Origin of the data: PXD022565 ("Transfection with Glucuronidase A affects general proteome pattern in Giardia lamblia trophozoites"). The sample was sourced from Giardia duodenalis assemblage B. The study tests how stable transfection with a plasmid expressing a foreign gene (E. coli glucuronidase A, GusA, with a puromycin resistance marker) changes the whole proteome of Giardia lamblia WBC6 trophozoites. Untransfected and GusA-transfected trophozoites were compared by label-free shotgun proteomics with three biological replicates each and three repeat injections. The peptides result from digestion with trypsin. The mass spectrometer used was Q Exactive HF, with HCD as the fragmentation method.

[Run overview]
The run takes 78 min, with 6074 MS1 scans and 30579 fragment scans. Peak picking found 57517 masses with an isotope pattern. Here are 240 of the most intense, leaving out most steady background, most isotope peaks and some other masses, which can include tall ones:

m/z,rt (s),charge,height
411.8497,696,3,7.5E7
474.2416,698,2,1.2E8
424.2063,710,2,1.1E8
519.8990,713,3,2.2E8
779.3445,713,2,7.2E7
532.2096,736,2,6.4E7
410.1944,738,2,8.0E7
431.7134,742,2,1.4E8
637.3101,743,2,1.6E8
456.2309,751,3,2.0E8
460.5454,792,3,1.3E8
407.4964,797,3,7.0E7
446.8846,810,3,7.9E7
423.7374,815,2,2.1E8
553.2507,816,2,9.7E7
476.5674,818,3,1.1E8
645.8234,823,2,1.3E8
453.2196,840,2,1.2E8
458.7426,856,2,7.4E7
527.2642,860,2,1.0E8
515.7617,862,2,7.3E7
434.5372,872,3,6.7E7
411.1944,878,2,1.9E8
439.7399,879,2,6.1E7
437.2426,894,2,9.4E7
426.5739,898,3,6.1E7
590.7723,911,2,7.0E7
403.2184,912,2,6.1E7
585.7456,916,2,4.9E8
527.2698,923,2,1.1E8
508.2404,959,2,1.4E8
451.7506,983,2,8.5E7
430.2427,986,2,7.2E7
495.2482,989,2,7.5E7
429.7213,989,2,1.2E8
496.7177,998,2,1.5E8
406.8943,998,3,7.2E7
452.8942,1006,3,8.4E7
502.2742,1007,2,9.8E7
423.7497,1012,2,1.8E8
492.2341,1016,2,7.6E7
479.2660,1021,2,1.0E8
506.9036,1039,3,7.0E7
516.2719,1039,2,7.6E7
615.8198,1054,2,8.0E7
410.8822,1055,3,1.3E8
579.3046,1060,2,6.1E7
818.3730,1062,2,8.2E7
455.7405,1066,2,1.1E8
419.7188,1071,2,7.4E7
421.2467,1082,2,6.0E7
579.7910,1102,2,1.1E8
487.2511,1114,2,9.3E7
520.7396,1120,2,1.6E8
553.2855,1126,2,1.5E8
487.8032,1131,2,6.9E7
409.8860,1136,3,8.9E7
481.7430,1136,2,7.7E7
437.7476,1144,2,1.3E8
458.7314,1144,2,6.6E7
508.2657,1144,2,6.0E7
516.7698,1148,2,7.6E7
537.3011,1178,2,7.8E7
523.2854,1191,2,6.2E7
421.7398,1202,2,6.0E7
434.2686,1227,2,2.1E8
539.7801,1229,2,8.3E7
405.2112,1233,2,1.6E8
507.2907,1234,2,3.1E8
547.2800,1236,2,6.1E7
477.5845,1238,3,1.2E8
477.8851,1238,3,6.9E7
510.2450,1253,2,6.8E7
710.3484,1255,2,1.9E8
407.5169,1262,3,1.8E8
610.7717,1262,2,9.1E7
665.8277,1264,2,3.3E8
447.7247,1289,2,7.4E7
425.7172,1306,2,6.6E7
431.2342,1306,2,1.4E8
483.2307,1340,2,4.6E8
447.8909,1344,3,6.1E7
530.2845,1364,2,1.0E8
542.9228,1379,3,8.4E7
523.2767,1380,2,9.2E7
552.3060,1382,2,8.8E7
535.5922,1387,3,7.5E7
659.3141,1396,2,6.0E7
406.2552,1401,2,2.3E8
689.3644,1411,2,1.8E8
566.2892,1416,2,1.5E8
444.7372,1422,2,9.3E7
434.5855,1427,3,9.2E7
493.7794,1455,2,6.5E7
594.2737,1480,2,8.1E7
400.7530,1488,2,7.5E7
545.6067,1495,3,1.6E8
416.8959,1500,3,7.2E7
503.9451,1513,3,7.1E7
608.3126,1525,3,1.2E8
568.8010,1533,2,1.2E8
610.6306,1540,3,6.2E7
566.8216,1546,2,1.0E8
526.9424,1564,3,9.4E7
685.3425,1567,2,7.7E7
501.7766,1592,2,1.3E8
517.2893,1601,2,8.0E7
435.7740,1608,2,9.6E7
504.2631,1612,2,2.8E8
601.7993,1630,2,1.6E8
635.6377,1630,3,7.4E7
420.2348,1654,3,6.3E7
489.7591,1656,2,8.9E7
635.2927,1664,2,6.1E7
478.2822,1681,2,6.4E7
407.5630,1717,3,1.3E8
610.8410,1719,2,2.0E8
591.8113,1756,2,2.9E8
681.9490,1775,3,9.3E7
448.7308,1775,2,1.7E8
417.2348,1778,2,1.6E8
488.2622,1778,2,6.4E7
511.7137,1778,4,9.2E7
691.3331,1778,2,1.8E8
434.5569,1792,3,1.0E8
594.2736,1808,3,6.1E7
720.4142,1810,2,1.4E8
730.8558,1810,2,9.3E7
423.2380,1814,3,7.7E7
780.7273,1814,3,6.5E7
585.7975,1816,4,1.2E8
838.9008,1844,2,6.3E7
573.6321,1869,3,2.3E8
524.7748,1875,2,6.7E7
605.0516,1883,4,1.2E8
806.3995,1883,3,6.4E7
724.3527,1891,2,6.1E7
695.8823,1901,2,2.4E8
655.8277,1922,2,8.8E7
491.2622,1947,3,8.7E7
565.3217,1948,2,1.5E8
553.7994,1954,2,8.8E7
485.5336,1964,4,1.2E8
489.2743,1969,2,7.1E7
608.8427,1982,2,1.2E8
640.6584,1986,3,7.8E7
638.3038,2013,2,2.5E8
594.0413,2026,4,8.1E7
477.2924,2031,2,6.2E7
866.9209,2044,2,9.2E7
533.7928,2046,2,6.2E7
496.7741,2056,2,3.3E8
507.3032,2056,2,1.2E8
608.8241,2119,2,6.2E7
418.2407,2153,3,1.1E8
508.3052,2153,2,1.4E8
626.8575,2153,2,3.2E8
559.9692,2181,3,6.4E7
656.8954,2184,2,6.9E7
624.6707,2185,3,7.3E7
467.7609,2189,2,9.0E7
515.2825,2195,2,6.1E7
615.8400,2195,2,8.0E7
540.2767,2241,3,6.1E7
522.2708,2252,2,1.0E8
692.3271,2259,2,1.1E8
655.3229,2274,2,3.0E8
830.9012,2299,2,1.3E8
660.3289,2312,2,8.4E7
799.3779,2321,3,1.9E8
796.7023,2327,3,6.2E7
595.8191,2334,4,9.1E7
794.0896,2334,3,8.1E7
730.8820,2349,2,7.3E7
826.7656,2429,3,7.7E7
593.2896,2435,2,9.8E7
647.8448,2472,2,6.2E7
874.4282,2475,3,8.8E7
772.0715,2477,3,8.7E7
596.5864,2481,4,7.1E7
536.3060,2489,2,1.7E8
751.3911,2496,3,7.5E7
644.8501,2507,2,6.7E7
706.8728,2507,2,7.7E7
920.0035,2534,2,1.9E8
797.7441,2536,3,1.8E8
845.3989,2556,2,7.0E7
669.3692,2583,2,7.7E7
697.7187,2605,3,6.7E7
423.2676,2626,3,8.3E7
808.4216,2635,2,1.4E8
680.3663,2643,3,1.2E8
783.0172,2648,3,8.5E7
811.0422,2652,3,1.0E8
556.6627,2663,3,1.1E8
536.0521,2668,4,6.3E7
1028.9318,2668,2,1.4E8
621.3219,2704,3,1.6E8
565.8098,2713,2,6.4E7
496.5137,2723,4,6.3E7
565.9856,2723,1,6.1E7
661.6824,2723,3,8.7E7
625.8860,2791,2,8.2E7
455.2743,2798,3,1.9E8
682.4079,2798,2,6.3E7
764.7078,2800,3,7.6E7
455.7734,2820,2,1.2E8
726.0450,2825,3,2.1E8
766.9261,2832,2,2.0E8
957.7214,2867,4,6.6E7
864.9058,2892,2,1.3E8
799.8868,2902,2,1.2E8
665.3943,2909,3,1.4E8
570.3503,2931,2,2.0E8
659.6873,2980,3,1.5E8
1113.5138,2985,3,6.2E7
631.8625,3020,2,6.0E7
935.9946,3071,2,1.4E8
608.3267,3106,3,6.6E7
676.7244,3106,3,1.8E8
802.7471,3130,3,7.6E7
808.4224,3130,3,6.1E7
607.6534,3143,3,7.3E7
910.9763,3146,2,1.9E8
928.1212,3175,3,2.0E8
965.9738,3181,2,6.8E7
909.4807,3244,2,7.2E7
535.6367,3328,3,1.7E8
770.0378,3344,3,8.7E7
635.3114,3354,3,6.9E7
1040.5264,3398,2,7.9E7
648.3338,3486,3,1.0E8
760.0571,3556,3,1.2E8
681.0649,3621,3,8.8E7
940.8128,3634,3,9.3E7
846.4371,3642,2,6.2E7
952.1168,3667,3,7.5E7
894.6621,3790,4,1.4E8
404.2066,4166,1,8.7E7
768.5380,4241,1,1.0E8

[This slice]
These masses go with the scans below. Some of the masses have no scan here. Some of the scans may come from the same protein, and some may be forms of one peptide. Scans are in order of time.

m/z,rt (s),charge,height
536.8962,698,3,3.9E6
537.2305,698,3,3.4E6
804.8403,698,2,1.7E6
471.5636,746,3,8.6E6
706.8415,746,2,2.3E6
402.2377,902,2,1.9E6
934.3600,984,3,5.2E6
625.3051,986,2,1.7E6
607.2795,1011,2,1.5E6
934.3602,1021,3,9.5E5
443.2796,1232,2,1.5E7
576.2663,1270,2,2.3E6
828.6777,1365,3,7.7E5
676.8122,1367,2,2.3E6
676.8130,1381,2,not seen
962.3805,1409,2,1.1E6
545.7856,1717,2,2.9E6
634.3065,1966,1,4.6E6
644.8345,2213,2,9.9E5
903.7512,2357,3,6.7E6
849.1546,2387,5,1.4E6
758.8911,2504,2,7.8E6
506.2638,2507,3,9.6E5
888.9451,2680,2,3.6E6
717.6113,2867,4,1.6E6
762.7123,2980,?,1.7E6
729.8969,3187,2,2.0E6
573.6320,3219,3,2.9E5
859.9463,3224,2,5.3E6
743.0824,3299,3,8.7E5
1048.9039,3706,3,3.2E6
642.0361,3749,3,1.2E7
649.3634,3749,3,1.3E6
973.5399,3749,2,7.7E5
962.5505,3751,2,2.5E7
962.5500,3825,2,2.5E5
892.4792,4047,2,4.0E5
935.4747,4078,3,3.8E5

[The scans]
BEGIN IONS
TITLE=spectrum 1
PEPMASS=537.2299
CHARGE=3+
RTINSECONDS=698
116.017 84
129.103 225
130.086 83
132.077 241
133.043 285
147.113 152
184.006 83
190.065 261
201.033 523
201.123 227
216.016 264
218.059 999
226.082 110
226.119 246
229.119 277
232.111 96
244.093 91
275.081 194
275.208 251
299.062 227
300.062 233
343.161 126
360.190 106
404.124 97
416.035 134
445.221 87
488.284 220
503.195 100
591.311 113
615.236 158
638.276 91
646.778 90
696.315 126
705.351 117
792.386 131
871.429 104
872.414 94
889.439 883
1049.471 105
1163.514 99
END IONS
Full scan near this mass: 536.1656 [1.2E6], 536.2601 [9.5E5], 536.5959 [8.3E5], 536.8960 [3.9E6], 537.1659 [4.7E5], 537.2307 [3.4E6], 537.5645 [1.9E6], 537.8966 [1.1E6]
Fragment annotation:
147.113	y1
275.208	y2
591.311	y5
705.351	y6
792.386	y7
889.439	y8
445.221	y8++
1049.471	y9
1163.514	y10
646.778	y11++
696.315	y12++
218.059	b2
129.103	y1-H2O
130.086	y1-NH3
871.429	y8-H2O
872.414	y8-NH3
190.065	a2
201.123	int(VE-CO)
226.082	int(EN-H2O)
229.119	int(VE)
244.093	int(EN)
275.081	int(NC(cam))
343.161	int(VEN)
404.124	int(ENC(cam))
503.195	int(C(cam)VEN)
615.236	int(PSNSND)
133.043	imm C(cam)
Potential peptides:
* GC(cam)VENC(cam)PSNSNDKK with an M+1 precursor [very strong, 99%]

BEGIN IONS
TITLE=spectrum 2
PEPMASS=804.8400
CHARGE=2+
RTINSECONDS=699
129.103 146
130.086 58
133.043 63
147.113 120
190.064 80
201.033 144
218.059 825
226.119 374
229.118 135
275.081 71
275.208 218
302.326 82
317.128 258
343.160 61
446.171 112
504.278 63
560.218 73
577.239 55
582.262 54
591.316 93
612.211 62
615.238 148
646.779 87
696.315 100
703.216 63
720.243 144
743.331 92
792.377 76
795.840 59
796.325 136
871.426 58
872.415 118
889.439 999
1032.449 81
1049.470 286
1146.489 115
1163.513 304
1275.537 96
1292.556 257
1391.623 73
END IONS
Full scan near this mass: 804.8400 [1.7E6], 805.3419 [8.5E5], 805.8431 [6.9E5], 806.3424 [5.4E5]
Fragment annotation:
147.113	y1
275.208	y2
504.278	y4
591.316	y5
889.439	y8
1049.470	y9
1163.513	y10
582.262	y10++
1292.556	y11
646.779	y11++
1391.623	y12
696.315	y12++
218.059	b2
317.128	b3
446.171	b4
560.218	b5
720.243	b6
129.103	y1-H2O
130.086	y1-NH3
871.426	y8-H2O
872.415	y8-NH3
1032.449	y9-NH3
1146.489	y10-NH3
1275.537	y11-NH3
703.216	b6-NH3
190.064	a2
795.840	p-H2O++
796.325	p-NH3++
229.118	int(VE)
275.081	int(NC(cam))
343.160	int(VEN)
615.238	int(PSNSND)
133.043	imm C(cam)
Potential peptides:
* GC(cam)VENC(cam)PSNSNDKK [very strong, 99%]

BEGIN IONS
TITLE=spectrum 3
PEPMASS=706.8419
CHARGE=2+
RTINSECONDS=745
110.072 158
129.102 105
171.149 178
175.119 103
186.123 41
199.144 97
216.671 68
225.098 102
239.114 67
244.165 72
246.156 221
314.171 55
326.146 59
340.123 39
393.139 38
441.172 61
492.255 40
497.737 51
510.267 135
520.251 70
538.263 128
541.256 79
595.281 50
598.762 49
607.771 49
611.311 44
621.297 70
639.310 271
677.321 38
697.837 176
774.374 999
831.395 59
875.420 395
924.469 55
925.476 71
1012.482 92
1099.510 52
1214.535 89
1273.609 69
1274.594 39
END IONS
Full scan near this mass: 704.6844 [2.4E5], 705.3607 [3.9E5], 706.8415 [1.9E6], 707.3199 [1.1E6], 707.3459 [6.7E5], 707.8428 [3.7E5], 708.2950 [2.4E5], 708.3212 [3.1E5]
Fragment annotation:
175.119	y1
246.156	y2
677.321	y6
774.374	y7
875.420	y8
1012.482	y9
1099.510	y10
1214.535	y11
607.771	y11++
199.144	b2
314.171	b3
538.263	b5
639.310	b6
497.737	y9-H2O++
541.256	y10-H2O++
598.762	y11-H2O++
520.251	b5-H2O
621.297	b6-H2O
171.149	a2
510.267	a5
611.311	a6
697.837	p-H2O++
225.098	int(SH)
239.114	int(HT)
326.146	int(SHT)
340.123	int(DSH)
441.172	int(DSHT)
110.072	imm H
Potential peptides:
* VVDSHTPSNTEAR [very strong, 99%]

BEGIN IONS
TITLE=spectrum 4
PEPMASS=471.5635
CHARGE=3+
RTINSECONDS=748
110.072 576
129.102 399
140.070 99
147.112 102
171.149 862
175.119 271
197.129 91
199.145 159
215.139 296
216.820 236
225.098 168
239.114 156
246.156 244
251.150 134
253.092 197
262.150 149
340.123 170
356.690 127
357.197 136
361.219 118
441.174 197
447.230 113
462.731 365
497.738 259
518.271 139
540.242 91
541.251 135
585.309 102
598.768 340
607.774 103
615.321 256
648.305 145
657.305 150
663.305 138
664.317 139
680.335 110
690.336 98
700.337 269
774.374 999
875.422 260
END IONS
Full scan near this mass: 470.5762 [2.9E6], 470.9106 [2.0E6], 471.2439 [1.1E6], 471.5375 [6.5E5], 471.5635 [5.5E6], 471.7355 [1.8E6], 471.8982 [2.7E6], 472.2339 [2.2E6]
Same neutral mass as scan 3, in a different charge state and at about the same time. Recurring here: scan 3's b2, y1, y2, y7, y8 and y11++.
Fragment annotation:
175.119	y1
246.156	y2
774.374	y7
875.422	y8
607.774	y11++
657.305	y12++
199.145	b2
497.738	y9-H2O++
541.251	y10-H2O++
598.768	y11-H2O++
648.305	y12-H2O++
171.149	a2
225.098	int(SH)
239.114	int(HT)
340.123	int(DSH)
441.174	int(DSHT)
110.072	imm H
Potential peptides:
* VVDSHTPSNTEAR [very strong, 99%]

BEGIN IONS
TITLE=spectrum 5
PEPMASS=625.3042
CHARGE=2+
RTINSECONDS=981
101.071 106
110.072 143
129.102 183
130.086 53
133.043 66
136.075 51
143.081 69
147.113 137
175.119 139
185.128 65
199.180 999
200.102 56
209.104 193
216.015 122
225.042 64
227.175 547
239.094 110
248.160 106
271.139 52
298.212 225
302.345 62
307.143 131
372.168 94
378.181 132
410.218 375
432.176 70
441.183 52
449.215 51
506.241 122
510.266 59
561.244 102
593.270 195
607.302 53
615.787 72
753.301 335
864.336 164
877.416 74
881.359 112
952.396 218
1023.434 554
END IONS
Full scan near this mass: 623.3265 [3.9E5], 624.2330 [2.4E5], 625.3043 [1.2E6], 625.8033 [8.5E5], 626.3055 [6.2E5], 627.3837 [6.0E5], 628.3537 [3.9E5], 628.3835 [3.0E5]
Fragment annotation:
147.113	y1
307.143	y2
378.181	y3
449.215	y4
506.241	y5
593.270	y6
753.301	y7
881.359	y8
441.183	y8++
952.396	y9
1023.434	y10
227.175	b2
298.212	b3
129.102	y1-H2O
130.086	y1-NH3
864.336	y8-NH3
432.176	y8-H2O++
199.180	a2
143.081	int(AA)
185.128	int(IA)
200.102	int(AQ)
271.139	int(AAQ)
101.071	imm Q
133.043	imm C(cam)
Potential peptides:
* LIAAQC(cam)SGAAC(cam)K [very strong, 99%]

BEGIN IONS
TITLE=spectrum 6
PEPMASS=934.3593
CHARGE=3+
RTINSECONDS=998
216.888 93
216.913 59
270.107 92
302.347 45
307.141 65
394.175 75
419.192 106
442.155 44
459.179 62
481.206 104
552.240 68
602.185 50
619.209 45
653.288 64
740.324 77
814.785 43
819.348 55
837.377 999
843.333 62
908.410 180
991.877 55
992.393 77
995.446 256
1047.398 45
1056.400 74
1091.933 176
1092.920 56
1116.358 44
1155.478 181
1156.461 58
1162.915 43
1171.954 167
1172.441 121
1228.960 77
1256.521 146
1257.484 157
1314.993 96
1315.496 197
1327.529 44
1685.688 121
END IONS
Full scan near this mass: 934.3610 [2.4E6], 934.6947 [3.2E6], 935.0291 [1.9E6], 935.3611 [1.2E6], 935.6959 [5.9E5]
Fragment annotation:
307.141	y2
394.175	y3
481.206	y4
552.240	y5
653.288	y6
740.324	y7
837.377	y8
419.192	y8++
908.410	y9
995.446	y10
1155.478	y11
1256.521	y12
1685.688	y16
843.333	y16++
991.877	y18++
1056.400	y19++
1091.933	y20++
1171.954	y21++
1228.960	y22++
1257.484	y23++
1314.993	y24++
459.179	b5
619.209	b6
1047.398	y19-H2O++
270.107	b3-H2O
442.155	b5-NH3
602.185	b6-NH3
814.785	b15-H2O++
1315.496	y24++ M+1
Potential peptides:
* ATDGNC(cam)AEC(cam)HPTC(cam)ATC(cam)SAPSTASSC(cam)K [very strong, 99%]

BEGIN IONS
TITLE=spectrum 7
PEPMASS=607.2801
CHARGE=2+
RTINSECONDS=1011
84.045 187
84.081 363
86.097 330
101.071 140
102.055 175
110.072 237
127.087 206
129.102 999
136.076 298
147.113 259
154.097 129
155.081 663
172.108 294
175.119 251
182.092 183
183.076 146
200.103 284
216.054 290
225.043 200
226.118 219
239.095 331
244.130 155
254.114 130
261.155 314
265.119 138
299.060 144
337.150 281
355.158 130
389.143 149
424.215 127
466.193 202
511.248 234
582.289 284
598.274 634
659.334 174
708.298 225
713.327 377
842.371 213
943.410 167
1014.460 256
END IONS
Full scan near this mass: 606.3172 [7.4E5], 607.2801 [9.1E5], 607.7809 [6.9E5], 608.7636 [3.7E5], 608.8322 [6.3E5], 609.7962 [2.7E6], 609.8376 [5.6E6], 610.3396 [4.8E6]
Fragment annotation:
147.113	y1
261.155	y2
424.215	y3
511.248	y4
582.289	y5
713.327	y6
842.371	y7
943.410	y8
1014.460	y9
200.103	b2
129.102	y1-H2O
244.130	y2-NH3
182.092	b2-H2O
183.076	b2-NH3
254.114	b3-NH3
355.158	b4-NH3
101.071	a1
172.108	a2
598.274	p-H2O++
84.045	imm E-H2O
84.081	imm K-NH3
102.055	imm E
136.076	imm Y
Potential peptides:
* QAATEMASYNK [very strong, 99%]

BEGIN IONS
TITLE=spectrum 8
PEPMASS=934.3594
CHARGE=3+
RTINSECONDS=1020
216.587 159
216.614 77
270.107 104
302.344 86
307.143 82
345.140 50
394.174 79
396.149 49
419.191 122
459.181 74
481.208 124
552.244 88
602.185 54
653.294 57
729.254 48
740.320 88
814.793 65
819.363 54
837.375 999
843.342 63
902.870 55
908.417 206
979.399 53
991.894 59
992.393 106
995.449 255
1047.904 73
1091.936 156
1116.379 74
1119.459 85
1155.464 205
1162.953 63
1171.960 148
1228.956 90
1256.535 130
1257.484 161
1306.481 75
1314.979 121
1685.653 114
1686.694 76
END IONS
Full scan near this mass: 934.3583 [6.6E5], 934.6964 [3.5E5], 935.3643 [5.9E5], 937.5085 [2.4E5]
The same precursor as scan 6 and at about the same time. The peaks in common include scan 6's y12, y16++, y18++, y20++, y21++, y22++, y23++ and y24++.
Fragment annotation:
307.143	y2
394.174	y3
481.208	y4
552.244	y5
653.294	y6
740.320	y7
837.375	y8
419.191	y8++
908.417	y9
995.449	y10
1155.464	y11
1256.535	y12
843.342	y16++
991.894	y18++
1091.936	y20++
1171.960	y21++
1228.956	y22++
1257.484	y23++
1314.979	y24++
345.140	b4
459.181	b5
1116.379	b10
819.363	y8-H2O
902.870	y17-H2O++
1047.904	y19-NH3++
1162.953	y21-H2O++
1306.481	y24-NH3++
270.107	b3-H2O
602.185	b6-NH3
729.254	b13-NH3++
814.793	b15-H2O++
992.393	y18++ M+1
Potential peptides:
* ATDGNC(cam)AEC(cam)HPTC(cam)ATC(cam)SAPSTASSC(cam)K [very strong, 99%]

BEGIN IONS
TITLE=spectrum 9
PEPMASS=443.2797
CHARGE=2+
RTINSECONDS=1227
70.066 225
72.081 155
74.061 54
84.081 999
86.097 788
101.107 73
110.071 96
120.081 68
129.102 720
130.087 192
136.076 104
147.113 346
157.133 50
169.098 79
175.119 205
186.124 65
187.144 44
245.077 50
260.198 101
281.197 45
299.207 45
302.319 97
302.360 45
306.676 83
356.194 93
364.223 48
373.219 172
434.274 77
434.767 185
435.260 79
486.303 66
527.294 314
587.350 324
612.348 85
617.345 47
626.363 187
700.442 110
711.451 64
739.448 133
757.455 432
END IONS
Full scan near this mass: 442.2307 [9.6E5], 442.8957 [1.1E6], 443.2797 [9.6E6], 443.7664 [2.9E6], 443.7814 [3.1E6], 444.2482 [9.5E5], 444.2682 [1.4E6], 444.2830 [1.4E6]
Fragment annotation:
175.119	y1
373.219	y3
486.303	y4
587.350	y5
700.442	y6
757.455	y7
186.124	b2
299.207	b3
356.194	y3-NH3
739.448	y7-H2O
169.098	b2-NH3
281.197	b3-H2O
101.107	a1
434.274	p-H2O++
434.767	p-NH3++
70.066	imm P
74.061	imm T
84.081	imm K-NH3
86.097	imm L/I
Potential peptides:
* KGITIPTR [strong, 90%]
* KGVNQVIK [very weak, 5%]
The fragments do not clearly separate these candidates.

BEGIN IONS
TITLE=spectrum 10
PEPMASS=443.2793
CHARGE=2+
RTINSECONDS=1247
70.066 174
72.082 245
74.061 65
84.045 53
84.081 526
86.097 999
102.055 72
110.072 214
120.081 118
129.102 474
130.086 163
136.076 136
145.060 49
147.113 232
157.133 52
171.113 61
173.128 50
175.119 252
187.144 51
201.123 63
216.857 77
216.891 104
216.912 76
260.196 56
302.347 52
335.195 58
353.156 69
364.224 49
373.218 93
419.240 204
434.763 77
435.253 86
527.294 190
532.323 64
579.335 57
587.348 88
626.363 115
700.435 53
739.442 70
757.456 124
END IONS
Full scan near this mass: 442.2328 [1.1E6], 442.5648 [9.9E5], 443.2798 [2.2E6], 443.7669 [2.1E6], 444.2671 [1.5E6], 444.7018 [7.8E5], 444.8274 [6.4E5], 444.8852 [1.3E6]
Fragment annotation:
147.113	y1
260.196	y2
700.435	y6
757.456	y7
527.294	b5
626.363	b6
739.442	b7
129.102	y1-H2O
130.086	y1-NH3
434.763	p-NH3++
72.082	imm V
84.045	imm Q-NH3
84.081	imm K-NH3
86.097	imm L/I
Potential peptides:
* KGVNQVIK [strong, 90%]

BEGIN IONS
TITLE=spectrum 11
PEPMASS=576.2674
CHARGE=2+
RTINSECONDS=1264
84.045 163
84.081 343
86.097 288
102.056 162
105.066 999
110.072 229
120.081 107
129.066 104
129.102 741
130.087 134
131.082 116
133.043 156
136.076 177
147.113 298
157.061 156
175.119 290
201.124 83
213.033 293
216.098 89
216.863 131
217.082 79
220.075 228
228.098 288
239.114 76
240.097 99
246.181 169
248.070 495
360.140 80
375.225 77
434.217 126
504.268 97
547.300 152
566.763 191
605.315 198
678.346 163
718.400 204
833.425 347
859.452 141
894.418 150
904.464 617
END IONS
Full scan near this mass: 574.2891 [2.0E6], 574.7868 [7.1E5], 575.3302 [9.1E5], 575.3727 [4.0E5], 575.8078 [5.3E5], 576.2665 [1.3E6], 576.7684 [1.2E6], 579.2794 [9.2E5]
Fragment annotation:
147.113	y1
246.181	y2
375.225	y3
504.268	y4
605.315	y5
718.400	y6
833.425	y7
904.464	y8
248.070	b2
129.102	y1-H2O
130.087	y1-NH3
220.075	a2
360.140	int(TEE)
84.045	imm E-H2O
84.081	imm K-NH3
86.097	imm L/I
102.056	imm E
133.043	imm C(cam)
Potential peptides:
* SC(cam)ADLTEEVK [very strong, 99%]
From: Vacuolar ATP synthase subunit D (QR46_2778, A0A132NTA1)

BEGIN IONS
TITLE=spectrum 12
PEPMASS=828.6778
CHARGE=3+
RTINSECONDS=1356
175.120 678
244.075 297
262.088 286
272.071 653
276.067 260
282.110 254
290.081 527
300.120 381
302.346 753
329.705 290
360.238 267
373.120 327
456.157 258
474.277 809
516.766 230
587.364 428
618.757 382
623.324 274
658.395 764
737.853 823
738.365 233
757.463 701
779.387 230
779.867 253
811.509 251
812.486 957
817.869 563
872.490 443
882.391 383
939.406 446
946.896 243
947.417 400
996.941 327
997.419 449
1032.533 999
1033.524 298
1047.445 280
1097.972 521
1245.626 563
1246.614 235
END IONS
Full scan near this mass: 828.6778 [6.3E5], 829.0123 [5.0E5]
Fragment annotation:
175.120	y1
360.238	y3
474.277	y4
587.364	y5
658.395	y6
329.705	y6++
757.463	y7
872.490	y8
1032.533	y9
516.766	y9++
1245.626	y12
623.324	y12++
737.853	y15++
817.869	y16++
882.391	y17++
939.406	y18++
996.941	y19++
1047.445	y20++
1097.972	y21++
290.081	b2
272.071	b2-H2O
373.120	b3-H2O
262.088	a2
276.067	int(C(cam)D)
Potential peptides:
* EC(cam)TTDNEC(cam)GGDGGVC(cam)DVAINGKR [very strong, 99%]

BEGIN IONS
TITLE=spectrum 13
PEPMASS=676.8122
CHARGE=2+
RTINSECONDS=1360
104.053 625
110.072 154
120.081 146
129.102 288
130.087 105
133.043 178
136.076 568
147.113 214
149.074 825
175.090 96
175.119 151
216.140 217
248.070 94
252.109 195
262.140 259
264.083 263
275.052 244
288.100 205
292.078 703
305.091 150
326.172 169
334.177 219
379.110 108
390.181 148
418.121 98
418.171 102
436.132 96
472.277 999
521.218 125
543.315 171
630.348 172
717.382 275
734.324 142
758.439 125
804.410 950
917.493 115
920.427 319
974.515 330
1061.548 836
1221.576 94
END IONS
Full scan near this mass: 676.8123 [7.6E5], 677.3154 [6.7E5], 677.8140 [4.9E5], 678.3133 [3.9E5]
Fragment annotation:
147.113	y1
262.140	y2
472.277	y4
543.315	y5
630.348	y6
717.382	y7
804.410	y8
917.493	y9
974.515	y10
1061.548	y11
1221.576	y12
292.078	b2
379.110	b3
436.132	b4
129.102	y1-H2O
130.087	y1-NH3
418.121	b4-H2O
264.083	a2
248.070	int(C(cam)S)
305.091	int(C(cam)SG)
326.172	int(PID)
104.053	imm M
133.043	imm C(cam)
Potential peptides:
* MC(cam)SGISSSAPIDK [very strong, 99%]

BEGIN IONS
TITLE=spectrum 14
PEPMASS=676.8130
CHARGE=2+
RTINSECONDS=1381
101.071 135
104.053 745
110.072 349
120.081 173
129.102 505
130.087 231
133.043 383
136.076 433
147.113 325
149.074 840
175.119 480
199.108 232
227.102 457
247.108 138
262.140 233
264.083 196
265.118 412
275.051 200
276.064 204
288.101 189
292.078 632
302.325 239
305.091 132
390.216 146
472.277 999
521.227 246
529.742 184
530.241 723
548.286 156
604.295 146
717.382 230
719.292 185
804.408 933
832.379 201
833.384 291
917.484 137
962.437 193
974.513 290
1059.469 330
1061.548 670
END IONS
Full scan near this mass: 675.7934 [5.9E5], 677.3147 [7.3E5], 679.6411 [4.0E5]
The same precursor as scan 13 and at about the same time. The peaks in common include scan 13's y1, y2, y4, y7, y8, y9, y10 and y11.
Fragment annotation:
147.113	y1
262.140	y2
472.277	y4
717.382	y7
804.408	y8
917.484	y9
974.513	y10
1061.548	y11
292.078	b2
129.102	y1-H2O
130.087	y1-NH3
264.083	a2
305.091	int(C(cam)SG)
104.053	imm M
133.043	imm C(cam)
Potential peptides:
* MC(cam)SGISSSAPIDK [very strong, 99%]

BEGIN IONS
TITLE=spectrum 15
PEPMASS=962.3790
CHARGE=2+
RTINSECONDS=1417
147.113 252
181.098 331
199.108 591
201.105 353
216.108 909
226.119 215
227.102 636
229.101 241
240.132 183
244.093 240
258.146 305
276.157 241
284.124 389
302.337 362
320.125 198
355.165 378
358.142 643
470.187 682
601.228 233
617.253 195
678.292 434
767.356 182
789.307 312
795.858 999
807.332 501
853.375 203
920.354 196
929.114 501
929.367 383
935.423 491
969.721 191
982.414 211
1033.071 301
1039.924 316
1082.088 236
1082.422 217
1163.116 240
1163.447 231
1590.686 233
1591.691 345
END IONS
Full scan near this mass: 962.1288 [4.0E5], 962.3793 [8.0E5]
Fragment annotation: nothing assigned
Potential peptides: none found

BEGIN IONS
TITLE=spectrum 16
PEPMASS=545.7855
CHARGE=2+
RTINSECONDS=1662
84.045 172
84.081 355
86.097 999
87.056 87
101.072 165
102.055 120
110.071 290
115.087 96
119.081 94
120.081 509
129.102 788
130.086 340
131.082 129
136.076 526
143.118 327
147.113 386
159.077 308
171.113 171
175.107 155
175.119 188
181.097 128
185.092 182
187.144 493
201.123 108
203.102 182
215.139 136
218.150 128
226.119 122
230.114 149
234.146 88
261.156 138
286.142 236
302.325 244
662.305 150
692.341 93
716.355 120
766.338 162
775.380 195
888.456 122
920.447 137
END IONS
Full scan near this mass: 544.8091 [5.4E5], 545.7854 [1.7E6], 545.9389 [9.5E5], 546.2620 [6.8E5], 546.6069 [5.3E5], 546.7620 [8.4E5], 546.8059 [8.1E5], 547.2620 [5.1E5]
Fragment annotation:
147.113	y1
692.341	y6
920.447	y8
171.113	b2
286.142	b3
129.102	y1-H2O
130.086	y1-NH3
143.118	a2
84.045	imm E-H2O
84.081	imm K-NH3
86.097	imm L/I
102.055	imm E
Potential peptides:
* VADLDSLTEK [moderate, 80%]
* TTLDEVVDAK [very weak, 15%]
The fragments do not clearly separate these candidates.

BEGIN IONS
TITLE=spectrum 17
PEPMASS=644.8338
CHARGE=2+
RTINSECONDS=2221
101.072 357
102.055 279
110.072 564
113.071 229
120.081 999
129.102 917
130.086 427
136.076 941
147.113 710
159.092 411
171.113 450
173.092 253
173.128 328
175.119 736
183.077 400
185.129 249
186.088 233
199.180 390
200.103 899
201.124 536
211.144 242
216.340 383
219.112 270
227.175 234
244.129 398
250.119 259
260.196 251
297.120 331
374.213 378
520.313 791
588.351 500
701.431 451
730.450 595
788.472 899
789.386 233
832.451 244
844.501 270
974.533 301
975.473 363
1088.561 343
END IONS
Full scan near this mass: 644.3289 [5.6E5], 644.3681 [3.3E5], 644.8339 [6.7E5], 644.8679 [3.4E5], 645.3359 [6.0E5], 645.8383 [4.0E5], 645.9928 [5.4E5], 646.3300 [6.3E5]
Fragment annotation:
175.119	y1
374.213	y3
588.351	y5
701.431	y6
788.472	y7
974.533	y8
183.077	b2-H2O
297.120	b3-H2O
102.055	a1
173.092	a2
101.072	imm Q
159.092	imm W
Potential peptides:
* EANWSLTLAQR [very strong, 99%]
From: Vacuolar ATP synthase subunit D (QR46_2778, A0A132NTA1)

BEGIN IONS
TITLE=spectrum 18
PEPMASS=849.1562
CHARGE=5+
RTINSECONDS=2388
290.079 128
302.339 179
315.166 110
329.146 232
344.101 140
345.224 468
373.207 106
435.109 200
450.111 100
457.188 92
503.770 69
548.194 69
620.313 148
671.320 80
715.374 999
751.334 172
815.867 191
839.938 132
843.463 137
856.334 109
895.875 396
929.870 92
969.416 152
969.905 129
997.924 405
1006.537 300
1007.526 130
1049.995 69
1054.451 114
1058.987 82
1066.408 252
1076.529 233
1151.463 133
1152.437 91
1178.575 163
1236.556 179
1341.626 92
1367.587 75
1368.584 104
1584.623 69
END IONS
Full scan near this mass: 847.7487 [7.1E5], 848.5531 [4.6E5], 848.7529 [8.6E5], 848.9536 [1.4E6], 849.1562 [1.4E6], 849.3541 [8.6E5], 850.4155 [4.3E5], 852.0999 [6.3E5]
Fragment annotation:
345.224	y3
715.374	y7
843.463	y8
1006.537	y9
503.770	y9++
1178.575	y11
1341.626	y12
671.320	y12++
751.334	y13++
815.867	y14++
895.875	y15++
969.416	y16++
997.924	y17++
1054.451	y18++
435.109	b3
548.194	b4
856.334	b14++
929.870	b15++
1066.408	b18++
1151.463	b20++
290.079	int(C(cam)E)
450.111	int(C(cam)EC(cam))
Potential peptides:
* NC(cam)C(cam)ISTC(cam)PEHSHEVFSGELGFC(cam)EC(cam)YGDYKPSADGLR with an M+3 precursor [strong, 90%]

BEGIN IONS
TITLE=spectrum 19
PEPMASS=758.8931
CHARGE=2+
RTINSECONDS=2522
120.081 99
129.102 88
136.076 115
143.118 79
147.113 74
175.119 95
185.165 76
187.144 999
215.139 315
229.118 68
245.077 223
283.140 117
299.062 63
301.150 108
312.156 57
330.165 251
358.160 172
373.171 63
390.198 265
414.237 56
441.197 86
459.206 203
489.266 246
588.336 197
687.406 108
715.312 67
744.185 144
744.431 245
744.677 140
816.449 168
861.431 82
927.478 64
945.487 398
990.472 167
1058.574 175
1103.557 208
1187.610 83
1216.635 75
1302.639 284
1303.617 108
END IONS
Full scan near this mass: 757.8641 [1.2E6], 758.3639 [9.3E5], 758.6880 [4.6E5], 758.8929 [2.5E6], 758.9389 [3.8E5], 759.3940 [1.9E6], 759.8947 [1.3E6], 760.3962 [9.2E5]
Fragment annotation:
147.113	y1
390.198	y3
489.266	y4
588.336	y5
687.406	y6
816.449	y7
945.487	y8
1058.574	y9
1187.610	y10
1302.639	y11
215.139	b2
330.165	b3
459.206	b4
129.102	y1-H2O
373.171	y3-NH3
927.478	y8-H2O
312.156	b3-H2O
441.197	b4-H2O
187.144	a2
229.118	int(LD)
245.077	int(DE)
358.160	int(LDE)
Potential peptides:
* TLDEIEEVVVNEK [very strong, 99%]

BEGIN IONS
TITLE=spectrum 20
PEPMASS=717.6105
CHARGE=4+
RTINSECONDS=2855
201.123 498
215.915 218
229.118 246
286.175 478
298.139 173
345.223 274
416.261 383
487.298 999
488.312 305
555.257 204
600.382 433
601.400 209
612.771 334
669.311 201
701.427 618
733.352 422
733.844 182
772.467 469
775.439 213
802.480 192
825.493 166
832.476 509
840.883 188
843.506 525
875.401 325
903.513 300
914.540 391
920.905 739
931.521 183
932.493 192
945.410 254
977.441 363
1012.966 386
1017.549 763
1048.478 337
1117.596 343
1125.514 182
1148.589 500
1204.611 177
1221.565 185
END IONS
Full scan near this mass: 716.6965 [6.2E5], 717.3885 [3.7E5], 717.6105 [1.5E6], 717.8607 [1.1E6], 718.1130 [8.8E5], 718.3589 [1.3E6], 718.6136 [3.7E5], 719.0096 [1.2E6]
Fragment annotation:
345.223	y3
416.261	y4
487.298	y5
600.382	y6
701.427	y7
772.467	y8
843.506	y9
914.540	y10
555.257	b10++
612.771	b11++
669.311	b12++
733.352	b13++
840.883	b16++
920.905	b17++
977.441	b18++
1012.966	b19++
1048.478	b20++
825.493	y9-H2O
1125.514	b22-H2O++
201.123	int(DI-CO)
229.118	int(DI)
286.175	int(ATI)
Potential peptides:
* HRDAGPVFNDDIQGTGC(cam)IAAATIAAGLR [very strong, 99%]

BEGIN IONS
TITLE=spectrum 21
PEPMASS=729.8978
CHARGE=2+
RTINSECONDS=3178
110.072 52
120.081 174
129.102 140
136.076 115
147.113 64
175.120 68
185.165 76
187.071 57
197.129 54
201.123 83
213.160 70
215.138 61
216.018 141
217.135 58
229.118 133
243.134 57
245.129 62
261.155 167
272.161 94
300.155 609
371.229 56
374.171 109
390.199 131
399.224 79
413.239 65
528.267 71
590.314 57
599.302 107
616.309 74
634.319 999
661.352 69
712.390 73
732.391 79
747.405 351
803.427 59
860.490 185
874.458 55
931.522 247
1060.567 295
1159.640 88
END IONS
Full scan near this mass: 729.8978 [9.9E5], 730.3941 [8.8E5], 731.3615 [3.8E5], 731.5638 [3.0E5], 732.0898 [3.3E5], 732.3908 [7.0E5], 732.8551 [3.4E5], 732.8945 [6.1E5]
Fragment annotation:
147.113	y1
261.155	y3
390.199	y4
634.319	y6
747.405	y7
860.490	y8
931.522	y9
1060.567	y10
1159.640	y11
187.071	b2
300.155	b3
399.224	b4
528.267	b5
599.302	b6
712.390	b7
129.102	y1-H2O
616.309	y6-H2O
272.161	a3
371.229	a4
185.165	int(IV-CO)
201.123	int(DI-CO)
213.160	int(IV)
217.135	int(PF-CO)
229.118	int(DI)
245.129	int(PF)
374.171	int(PFE)
413.239	int(IVEA)
120.081	imm F
Potential peptides:
* ADIVEALLPFEGGK [very strong, 99%]

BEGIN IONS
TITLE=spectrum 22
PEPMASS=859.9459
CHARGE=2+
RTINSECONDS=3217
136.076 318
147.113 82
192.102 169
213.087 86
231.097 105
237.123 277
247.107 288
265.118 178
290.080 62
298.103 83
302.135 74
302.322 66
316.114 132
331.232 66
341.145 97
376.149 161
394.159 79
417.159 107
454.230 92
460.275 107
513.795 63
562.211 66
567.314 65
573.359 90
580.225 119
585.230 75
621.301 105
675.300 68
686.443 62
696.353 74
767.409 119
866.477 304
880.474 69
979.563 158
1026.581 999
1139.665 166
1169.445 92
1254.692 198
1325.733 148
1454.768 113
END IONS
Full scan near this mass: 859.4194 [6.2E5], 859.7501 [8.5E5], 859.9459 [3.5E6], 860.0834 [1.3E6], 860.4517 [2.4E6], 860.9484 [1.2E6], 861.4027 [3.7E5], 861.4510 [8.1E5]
Fragment annotation:
147.113	y1
331.232	y3
460.275	y4
573.359	y5
686.443	y6
1026.581	y9
513.795	y9++
1139.665	y10
1254.692	y11
1325.733	y12
1454.768	y13
265.118	b2
394.159	b3
580.225	b5
247.107	b2-H2O
376.149	b3-H2O
562.211	b5-H2O
675.300	b6-H2O
237.123	a2
213.087	int(TE-H2O)
231.097	int(TE)
298.103	int(EAD-H2O)
302.135	int(TEA)
316.114	int(EAD)
341.145	int(PNE)
417.159	int(TEAD)
454.230	int(LPNE)
567.314	int(PNELL)
696.353	int(PNELLE)
136.076	imm Y
Potential peptides:
* YTEADLPNELLEAIK [very strong, 99%]

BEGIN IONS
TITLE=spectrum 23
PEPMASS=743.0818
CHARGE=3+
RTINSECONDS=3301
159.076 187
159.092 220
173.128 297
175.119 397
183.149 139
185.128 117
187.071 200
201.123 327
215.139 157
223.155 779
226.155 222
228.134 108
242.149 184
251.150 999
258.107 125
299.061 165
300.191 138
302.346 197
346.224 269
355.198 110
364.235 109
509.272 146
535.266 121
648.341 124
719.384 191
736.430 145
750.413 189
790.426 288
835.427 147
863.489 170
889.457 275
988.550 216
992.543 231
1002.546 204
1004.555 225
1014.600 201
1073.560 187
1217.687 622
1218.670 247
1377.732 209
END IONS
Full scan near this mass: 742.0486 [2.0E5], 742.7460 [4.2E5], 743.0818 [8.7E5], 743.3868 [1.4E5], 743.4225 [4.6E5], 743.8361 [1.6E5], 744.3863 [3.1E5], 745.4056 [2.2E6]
Fragment annotation:
175.119	y1
750.413	y6
863.489	y7
992.543	y8
1217.687	y10
1377.732	y11
988.550	y17++
251.150	b2
364.235	b3
736.430	b7
346.224	b3-H2O
223.155	a2
159.076	int(SA)
173.128	int(IS-CO)
185.128	int(AL)
201.123	int(IS)
215.139	int(LT)
226.155	int(PK)
355.198	int(PKE)
Potential peptides:
* HLLTISALC(cam)PKELAYLIDR with an M+1 precursor [very strong, 99%]

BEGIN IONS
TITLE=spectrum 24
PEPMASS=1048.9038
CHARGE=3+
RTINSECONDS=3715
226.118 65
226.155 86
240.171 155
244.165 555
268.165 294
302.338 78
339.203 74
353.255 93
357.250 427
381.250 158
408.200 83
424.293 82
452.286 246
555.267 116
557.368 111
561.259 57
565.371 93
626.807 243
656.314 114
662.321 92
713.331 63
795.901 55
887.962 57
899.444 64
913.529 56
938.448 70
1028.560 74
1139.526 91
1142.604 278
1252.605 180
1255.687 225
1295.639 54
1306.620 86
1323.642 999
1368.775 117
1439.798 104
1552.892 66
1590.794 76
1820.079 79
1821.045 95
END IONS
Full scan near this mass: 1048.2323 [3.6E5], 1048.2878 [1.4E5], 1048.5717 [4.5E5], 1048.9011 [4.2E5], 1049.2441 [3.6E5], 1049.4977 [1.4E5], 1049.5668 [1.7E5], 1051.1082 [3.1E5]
Fragment annotation: nothing assigned
Potential peptides: unidentified

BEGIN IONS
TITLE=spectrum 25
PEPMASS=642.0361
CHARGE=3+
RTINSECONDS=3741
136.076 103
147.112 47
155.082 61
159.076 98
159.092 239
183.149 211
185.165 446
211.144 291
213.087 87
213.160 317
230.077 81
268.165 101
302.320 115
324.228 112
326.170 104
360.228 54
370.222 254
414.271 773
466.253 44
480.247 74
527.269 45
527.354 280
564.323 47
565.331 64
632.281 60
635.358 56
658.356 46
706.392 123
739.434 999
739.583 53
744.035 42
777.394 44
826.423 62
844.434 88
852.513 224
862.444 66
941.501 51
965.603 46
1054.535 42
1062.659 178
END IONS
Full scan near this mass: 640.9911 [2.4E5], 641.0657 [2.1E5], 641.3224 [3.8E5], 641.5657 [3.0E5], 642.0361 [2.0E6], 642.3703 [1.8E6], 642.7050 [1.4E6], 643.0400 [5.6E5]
Fragment annotation:
147.112	y1
414.271	y4
527.354	y5
739.434	y7
370.222	y7++
852.513	y8
965.603	y9
1062.659	y10
213.160	b2
360.228	b3
862.444	b8
658.356	b7-H2O
844.434	b8-H2O
185.165	a2
155.082	int(PG)
159.076	int(TG)
183.149	int(PI-CO)
211.144	int(PI)
213.087	int(PD)
268.165	int(IPG)
324.228	int(PII)
326.170	int(IPD)
480.247	int(PDIPG)
159.092	imm W
Potential peptides:
* IVFATGSWPIIPDIPGIK [very strong, 99%]

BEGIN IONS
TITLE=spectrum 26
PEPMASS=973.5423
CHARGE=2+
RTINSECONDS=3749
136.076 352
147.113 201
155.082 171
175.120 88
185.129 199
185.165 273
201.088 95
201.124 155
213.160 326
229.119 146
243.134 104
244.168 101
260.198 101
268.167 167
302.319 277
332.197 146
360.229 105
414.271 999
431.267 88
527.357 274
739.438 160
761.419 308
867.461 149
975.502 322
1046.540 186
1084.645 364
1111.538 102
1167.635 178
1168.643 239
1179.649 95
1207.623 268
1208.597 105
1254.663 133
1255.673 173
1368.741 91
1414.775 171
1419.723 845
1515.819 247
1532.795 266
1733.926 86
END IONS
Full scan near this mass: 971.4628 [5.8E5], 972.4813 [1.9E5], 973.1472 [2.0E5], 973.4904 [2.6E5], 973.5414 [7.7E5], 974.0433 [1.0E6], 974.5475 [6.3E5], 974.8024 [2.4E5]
Compared with scan 25, the neutral mass is about 21.98 Da heavier. The peaks in common include that scan's b2, b3, y1, y4 and y5. Shifted by that mass: that scan's y7 to 761.419, y10 to 1084.645.
Fragment annotation:
147.113	y1
260.198	y2
414.271	y4
527.357	y5
761.419	y7
1084.645	y10
1414.775	y13
1515.819	y14
1733.926	y16
867.461	y16++
213.160	b2
360.229	b3
431.267	b4
1419.723	b13
185.165	a2
155.082	int(PG)
268.167	int(IPG)
Potential peptides:
* IVFATGSWPIIPDIPGIK, carrying a sodium ion in place of a proton (+21.982 Da) at an undetermined site [strong, 90%]

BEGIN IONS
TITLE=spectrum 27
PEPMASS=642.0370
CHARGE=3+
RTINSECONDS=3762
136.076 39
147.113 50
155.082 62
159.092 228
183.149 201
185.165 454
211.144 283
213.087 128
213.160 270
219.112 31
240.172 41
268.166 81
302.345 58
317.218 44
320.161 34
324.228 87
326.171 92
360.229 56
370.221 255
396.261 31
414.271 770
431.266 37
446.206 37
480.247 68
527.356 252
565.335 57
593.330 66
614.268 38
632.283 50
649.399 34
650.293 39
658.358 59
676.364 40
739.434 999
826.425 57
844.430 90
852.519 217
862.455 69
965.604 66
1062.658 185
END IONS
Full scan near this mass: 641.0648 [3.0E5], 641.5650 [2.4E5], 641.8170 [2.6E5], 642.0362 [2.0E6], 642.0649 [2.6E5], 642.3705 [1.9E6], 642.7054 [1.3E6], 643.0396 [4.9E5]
Same precursor as scan 25 and at about the same time. Recurring here: that scan's y1, y4, y5, y7, y7++, y8, y9 and y10.
Fragment annotation:
147.113	y1
317.218	y3
414.271	y4
527.356	y5
739.434	y7
370.221	y7++
852.519	y8
965.604	y9
1062.658	y10
213.160	b2
360.229	b3
431.266	b4
676.364	b7
396.261	y4-H2O
658.358	b7-H2O
844.430	b8-H2O
185.165	a2
155.082	int(PG)
183.149	int(PI-CO)
211.144	int(PI)
213.087	int(PD)
219.112	int(FA)
268.166	int(IPG)
320.161	int(FAT)
324.228	int(PII)
326.171	int(IPD)
480.247	int(PDIPG)
593.330	int(PDIPGI)
159.092	imm W
Potential peptides:
* IVFATGSWPIIPDIPGIK [very strong, 99%]

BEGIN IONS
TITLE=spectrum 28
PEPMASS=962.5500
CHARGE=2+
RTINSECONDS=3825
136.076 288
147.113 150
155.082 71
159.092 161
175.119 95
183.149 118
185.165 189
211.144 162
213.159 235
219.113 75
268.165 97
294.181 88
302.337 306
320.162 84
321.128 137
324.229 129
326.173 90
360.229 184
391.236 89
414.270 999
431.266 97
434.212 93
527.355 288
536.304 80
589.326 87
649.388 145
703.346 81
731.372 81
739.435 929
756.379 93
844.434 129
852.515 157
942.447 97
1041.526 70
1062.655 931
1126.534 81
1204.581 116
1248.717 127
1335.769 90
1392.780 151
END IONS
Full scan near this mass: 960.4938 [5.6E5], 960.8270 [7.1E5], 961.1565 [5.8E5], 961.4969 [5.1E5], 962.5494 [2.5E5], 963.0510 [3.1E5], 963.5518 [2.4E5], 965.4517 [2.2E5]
Same neutral mass as scan 25, in a different charge state. The peaks in common include that scan's b2, b3, y1, y4, y5, y7, y8 and y10.
Fragment annotation:
147.113	y1
414.270	y4
527.355	y5
739.435	y7
852.515	y8
1062.655	y10
1248.717	y11
1335.769	y12
1392.780	y13
213.159	b2
360.229	b3
431.266	b4
589.326	b6
844.434	b8-H2O
185.165	a2
155.082	int(PG)
183.149	int(PI-CO)
211.144	int(PI)
219.113	int(FA)
268.165	int(IPG)
320.162	int(FAT)
324.229	int(PII)
326.173	int(IPD)
536.304	int(PIIPD)
649.388	int(PIIPDI)
159.092	imm W
Potential peptides:
* IVFATGSWPIIPDIPGIK [very strong, 99%]

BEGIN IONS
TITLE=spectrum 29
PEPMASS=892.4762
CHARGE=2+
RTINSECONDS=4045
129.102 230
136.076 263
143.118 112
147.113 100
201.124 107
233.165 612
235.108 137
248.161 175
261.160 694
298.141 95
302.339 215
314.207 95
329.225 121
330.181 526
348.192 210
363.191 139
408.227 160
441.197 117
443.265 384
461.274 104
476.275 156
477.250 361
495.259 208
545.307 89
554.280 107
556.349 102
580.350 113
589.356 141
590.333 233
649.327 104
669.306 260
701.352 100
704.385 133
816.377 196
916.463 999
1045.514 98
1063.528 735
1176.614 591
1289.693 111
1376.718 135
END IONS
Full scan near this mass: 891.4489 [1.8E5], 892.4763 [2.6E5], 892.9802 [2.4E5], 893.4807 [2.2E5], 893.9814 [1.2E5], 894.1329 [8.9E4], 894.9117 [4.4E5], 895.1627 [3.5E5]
Fragment annotation:
147.113	y1
248.161	y2
363.191	y3
476.275	y4
589.356	y5
704.385	y6
916.463	y8
1063.528	y9
1176.614	y10
1289.693	y11
1376.718	y12
261.160	b2
408.227	b3
495.259	b4
129.102	y1-H2O
1045.514	y9-H2O
477.250	b4-H2O
590.333	b5-H2O
233.165	a2
201.124	int(SI)
235.108	int(FS)
314.207	int(SIL)
330.181	int(LFS-H2O)
348.192	int(LFS)
441.197	int(PDDL)
461.274	int(LFSI)
554.280	int(PDDLL)
669.306	int(PDDLLD)
Potential peptides:
* FLFSILFPDDLLDTK [very strong, 99%]

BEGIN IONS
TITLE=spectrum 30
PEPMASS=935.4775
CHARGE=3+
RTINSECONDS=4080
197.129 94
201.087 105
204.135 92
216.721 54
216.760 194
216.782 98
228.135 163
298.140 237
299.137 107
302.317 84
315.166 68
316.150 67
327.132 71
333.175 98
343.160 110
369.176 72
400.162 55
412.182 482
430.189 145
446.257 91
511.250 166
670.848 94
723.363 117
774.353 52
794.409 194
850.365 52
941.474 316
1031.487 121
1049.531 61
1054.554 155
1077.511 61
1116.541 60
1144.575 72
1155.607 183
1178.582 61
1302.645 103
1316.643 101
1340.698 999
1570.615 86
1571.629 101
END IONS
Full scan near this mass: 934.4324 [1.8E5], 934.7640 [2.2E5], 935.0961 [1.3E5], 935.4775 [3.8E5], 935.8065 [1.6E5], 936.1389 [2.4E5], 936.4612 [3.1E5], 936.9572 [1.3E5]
Fragment annotation:
204.135	y2
333.175	y3
446.257	y4
723.363	y6
794.409	y7
941.474	y8
1054.554	y9
1155.607	y10
1302.645	y23++
774.353	b8
1116.541	b11
1316.643	b13
315.166	y3-H2O
316.150	y3-NH3
228.135	int(AGV)
Potential peptides:
* SIC(cam)DAAGVKVDSIWFTLFANYLEGK [strong, 90%]

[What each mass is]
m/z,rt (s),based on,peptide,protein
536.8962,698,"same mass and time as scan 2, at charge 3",GC(cam)VENC(cam)PSNSNDKK,-
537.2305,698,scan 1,GC(cam)VENC(cam)PSNSNDKK with an M+1 precursor,-
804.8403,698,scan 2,GC(cam)VENC(cam)PSNSNDKK,-
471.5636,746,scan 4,VVDSHTPSNTEAR,-
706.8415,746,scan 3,VVDSHTPSNTEAR,-
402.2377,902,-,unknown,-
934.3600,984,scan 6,ATDGNC(cam)AEC(cam)HPTC(cam)ATC(cam)SAPSTASSC(cam)K,-
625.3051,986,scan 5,LIAAQC(cam)SGAAC(cam)K,-
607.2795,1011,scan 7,QAATEMASYNK,-
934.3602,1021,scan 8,ATDGNC(cam)AEC(cam)HPTC(cam)ATC(cam)SAPSTASSC(cam)K,-
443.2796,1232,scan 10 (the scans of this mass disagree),KGVNQVIK,-
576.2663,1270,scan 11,SC(cam)ADLTEEVK,Vacuolar ATP synthase subunit D (A0A132NTA1)
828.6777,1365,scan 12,EC(cam)TTDNEC(cam)GGDGGVC(cam)DVAINGKR,-
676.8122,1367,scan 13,MC(cam)SGISSSAPIDK,-
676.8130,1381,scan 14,MC(cam)SGISSSAPIDK,-
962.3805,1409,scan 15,unknown,-
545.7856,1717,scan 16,VADLDSLTEK (uncertain),-
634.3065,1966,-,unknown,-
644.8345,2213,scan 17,EANWSLTLAQR,Vacuolar ATP synthase subunit D (A0A132NTA1)
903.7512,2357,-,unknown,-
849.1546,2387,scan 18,NC(cam)C(cam)ISTC(cam)PEHSHEVFSGELGFC(cam)EC(cam)YGDYKPSADGLR with an M+3 precursor,-
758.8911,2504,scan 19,TLDEIEEVVVNEK,-
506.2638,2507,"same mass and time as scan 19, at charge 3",TLDEIEEVVVNEK,-
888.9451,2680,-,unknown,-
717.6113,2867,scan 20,HRDAGPVFNDDIQGTGC(cam)IAAATIAAGLR,-
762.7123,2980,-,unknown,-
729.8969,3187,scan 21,ADIVEALLPFEGGK,-
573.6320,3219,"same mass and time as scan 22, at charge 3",YTEADLPNELLEAIK,-
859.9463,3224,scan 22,YTEADLPNELLEAIK,-
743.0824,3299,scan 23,HLLTISALC(cam)PKELAYLIDR with an M+1 precursor,-
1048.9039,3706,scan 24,unknown,-
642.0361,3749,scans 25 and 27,IVFATGSWPIIPDIPGIK,-
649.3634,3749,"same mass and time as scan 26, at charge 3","IVFATGSWPIIPDIPGIK and a sodium ion in place of a proton (+21.982 Da), position not fixed by the fragments",-
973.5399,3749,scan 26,"IVFATGSWPIIPDIPGIK, carrying a sodium ion in place of a proton (+21.982 Da) at an undetermined site",-
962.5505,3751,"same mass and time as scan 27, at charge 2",IVFATGSWPIIPDIPGIK,-
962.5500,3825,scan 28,IVFATGSWPIIPDIPGIK,-
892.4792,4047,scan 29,FLFSILFPDDLLDTK,-
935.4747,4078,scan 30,SIC(cam)DAAGVKVDSIWFTLFANYLEGK,-

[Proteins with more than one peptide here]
- Scans 11 and 17: 2 peptides of Vacuolar ATP synthase subunit D (QR46_2778, A0A132NTA1). These scans cover residues 63-73 and 181-190 of its 268 residues.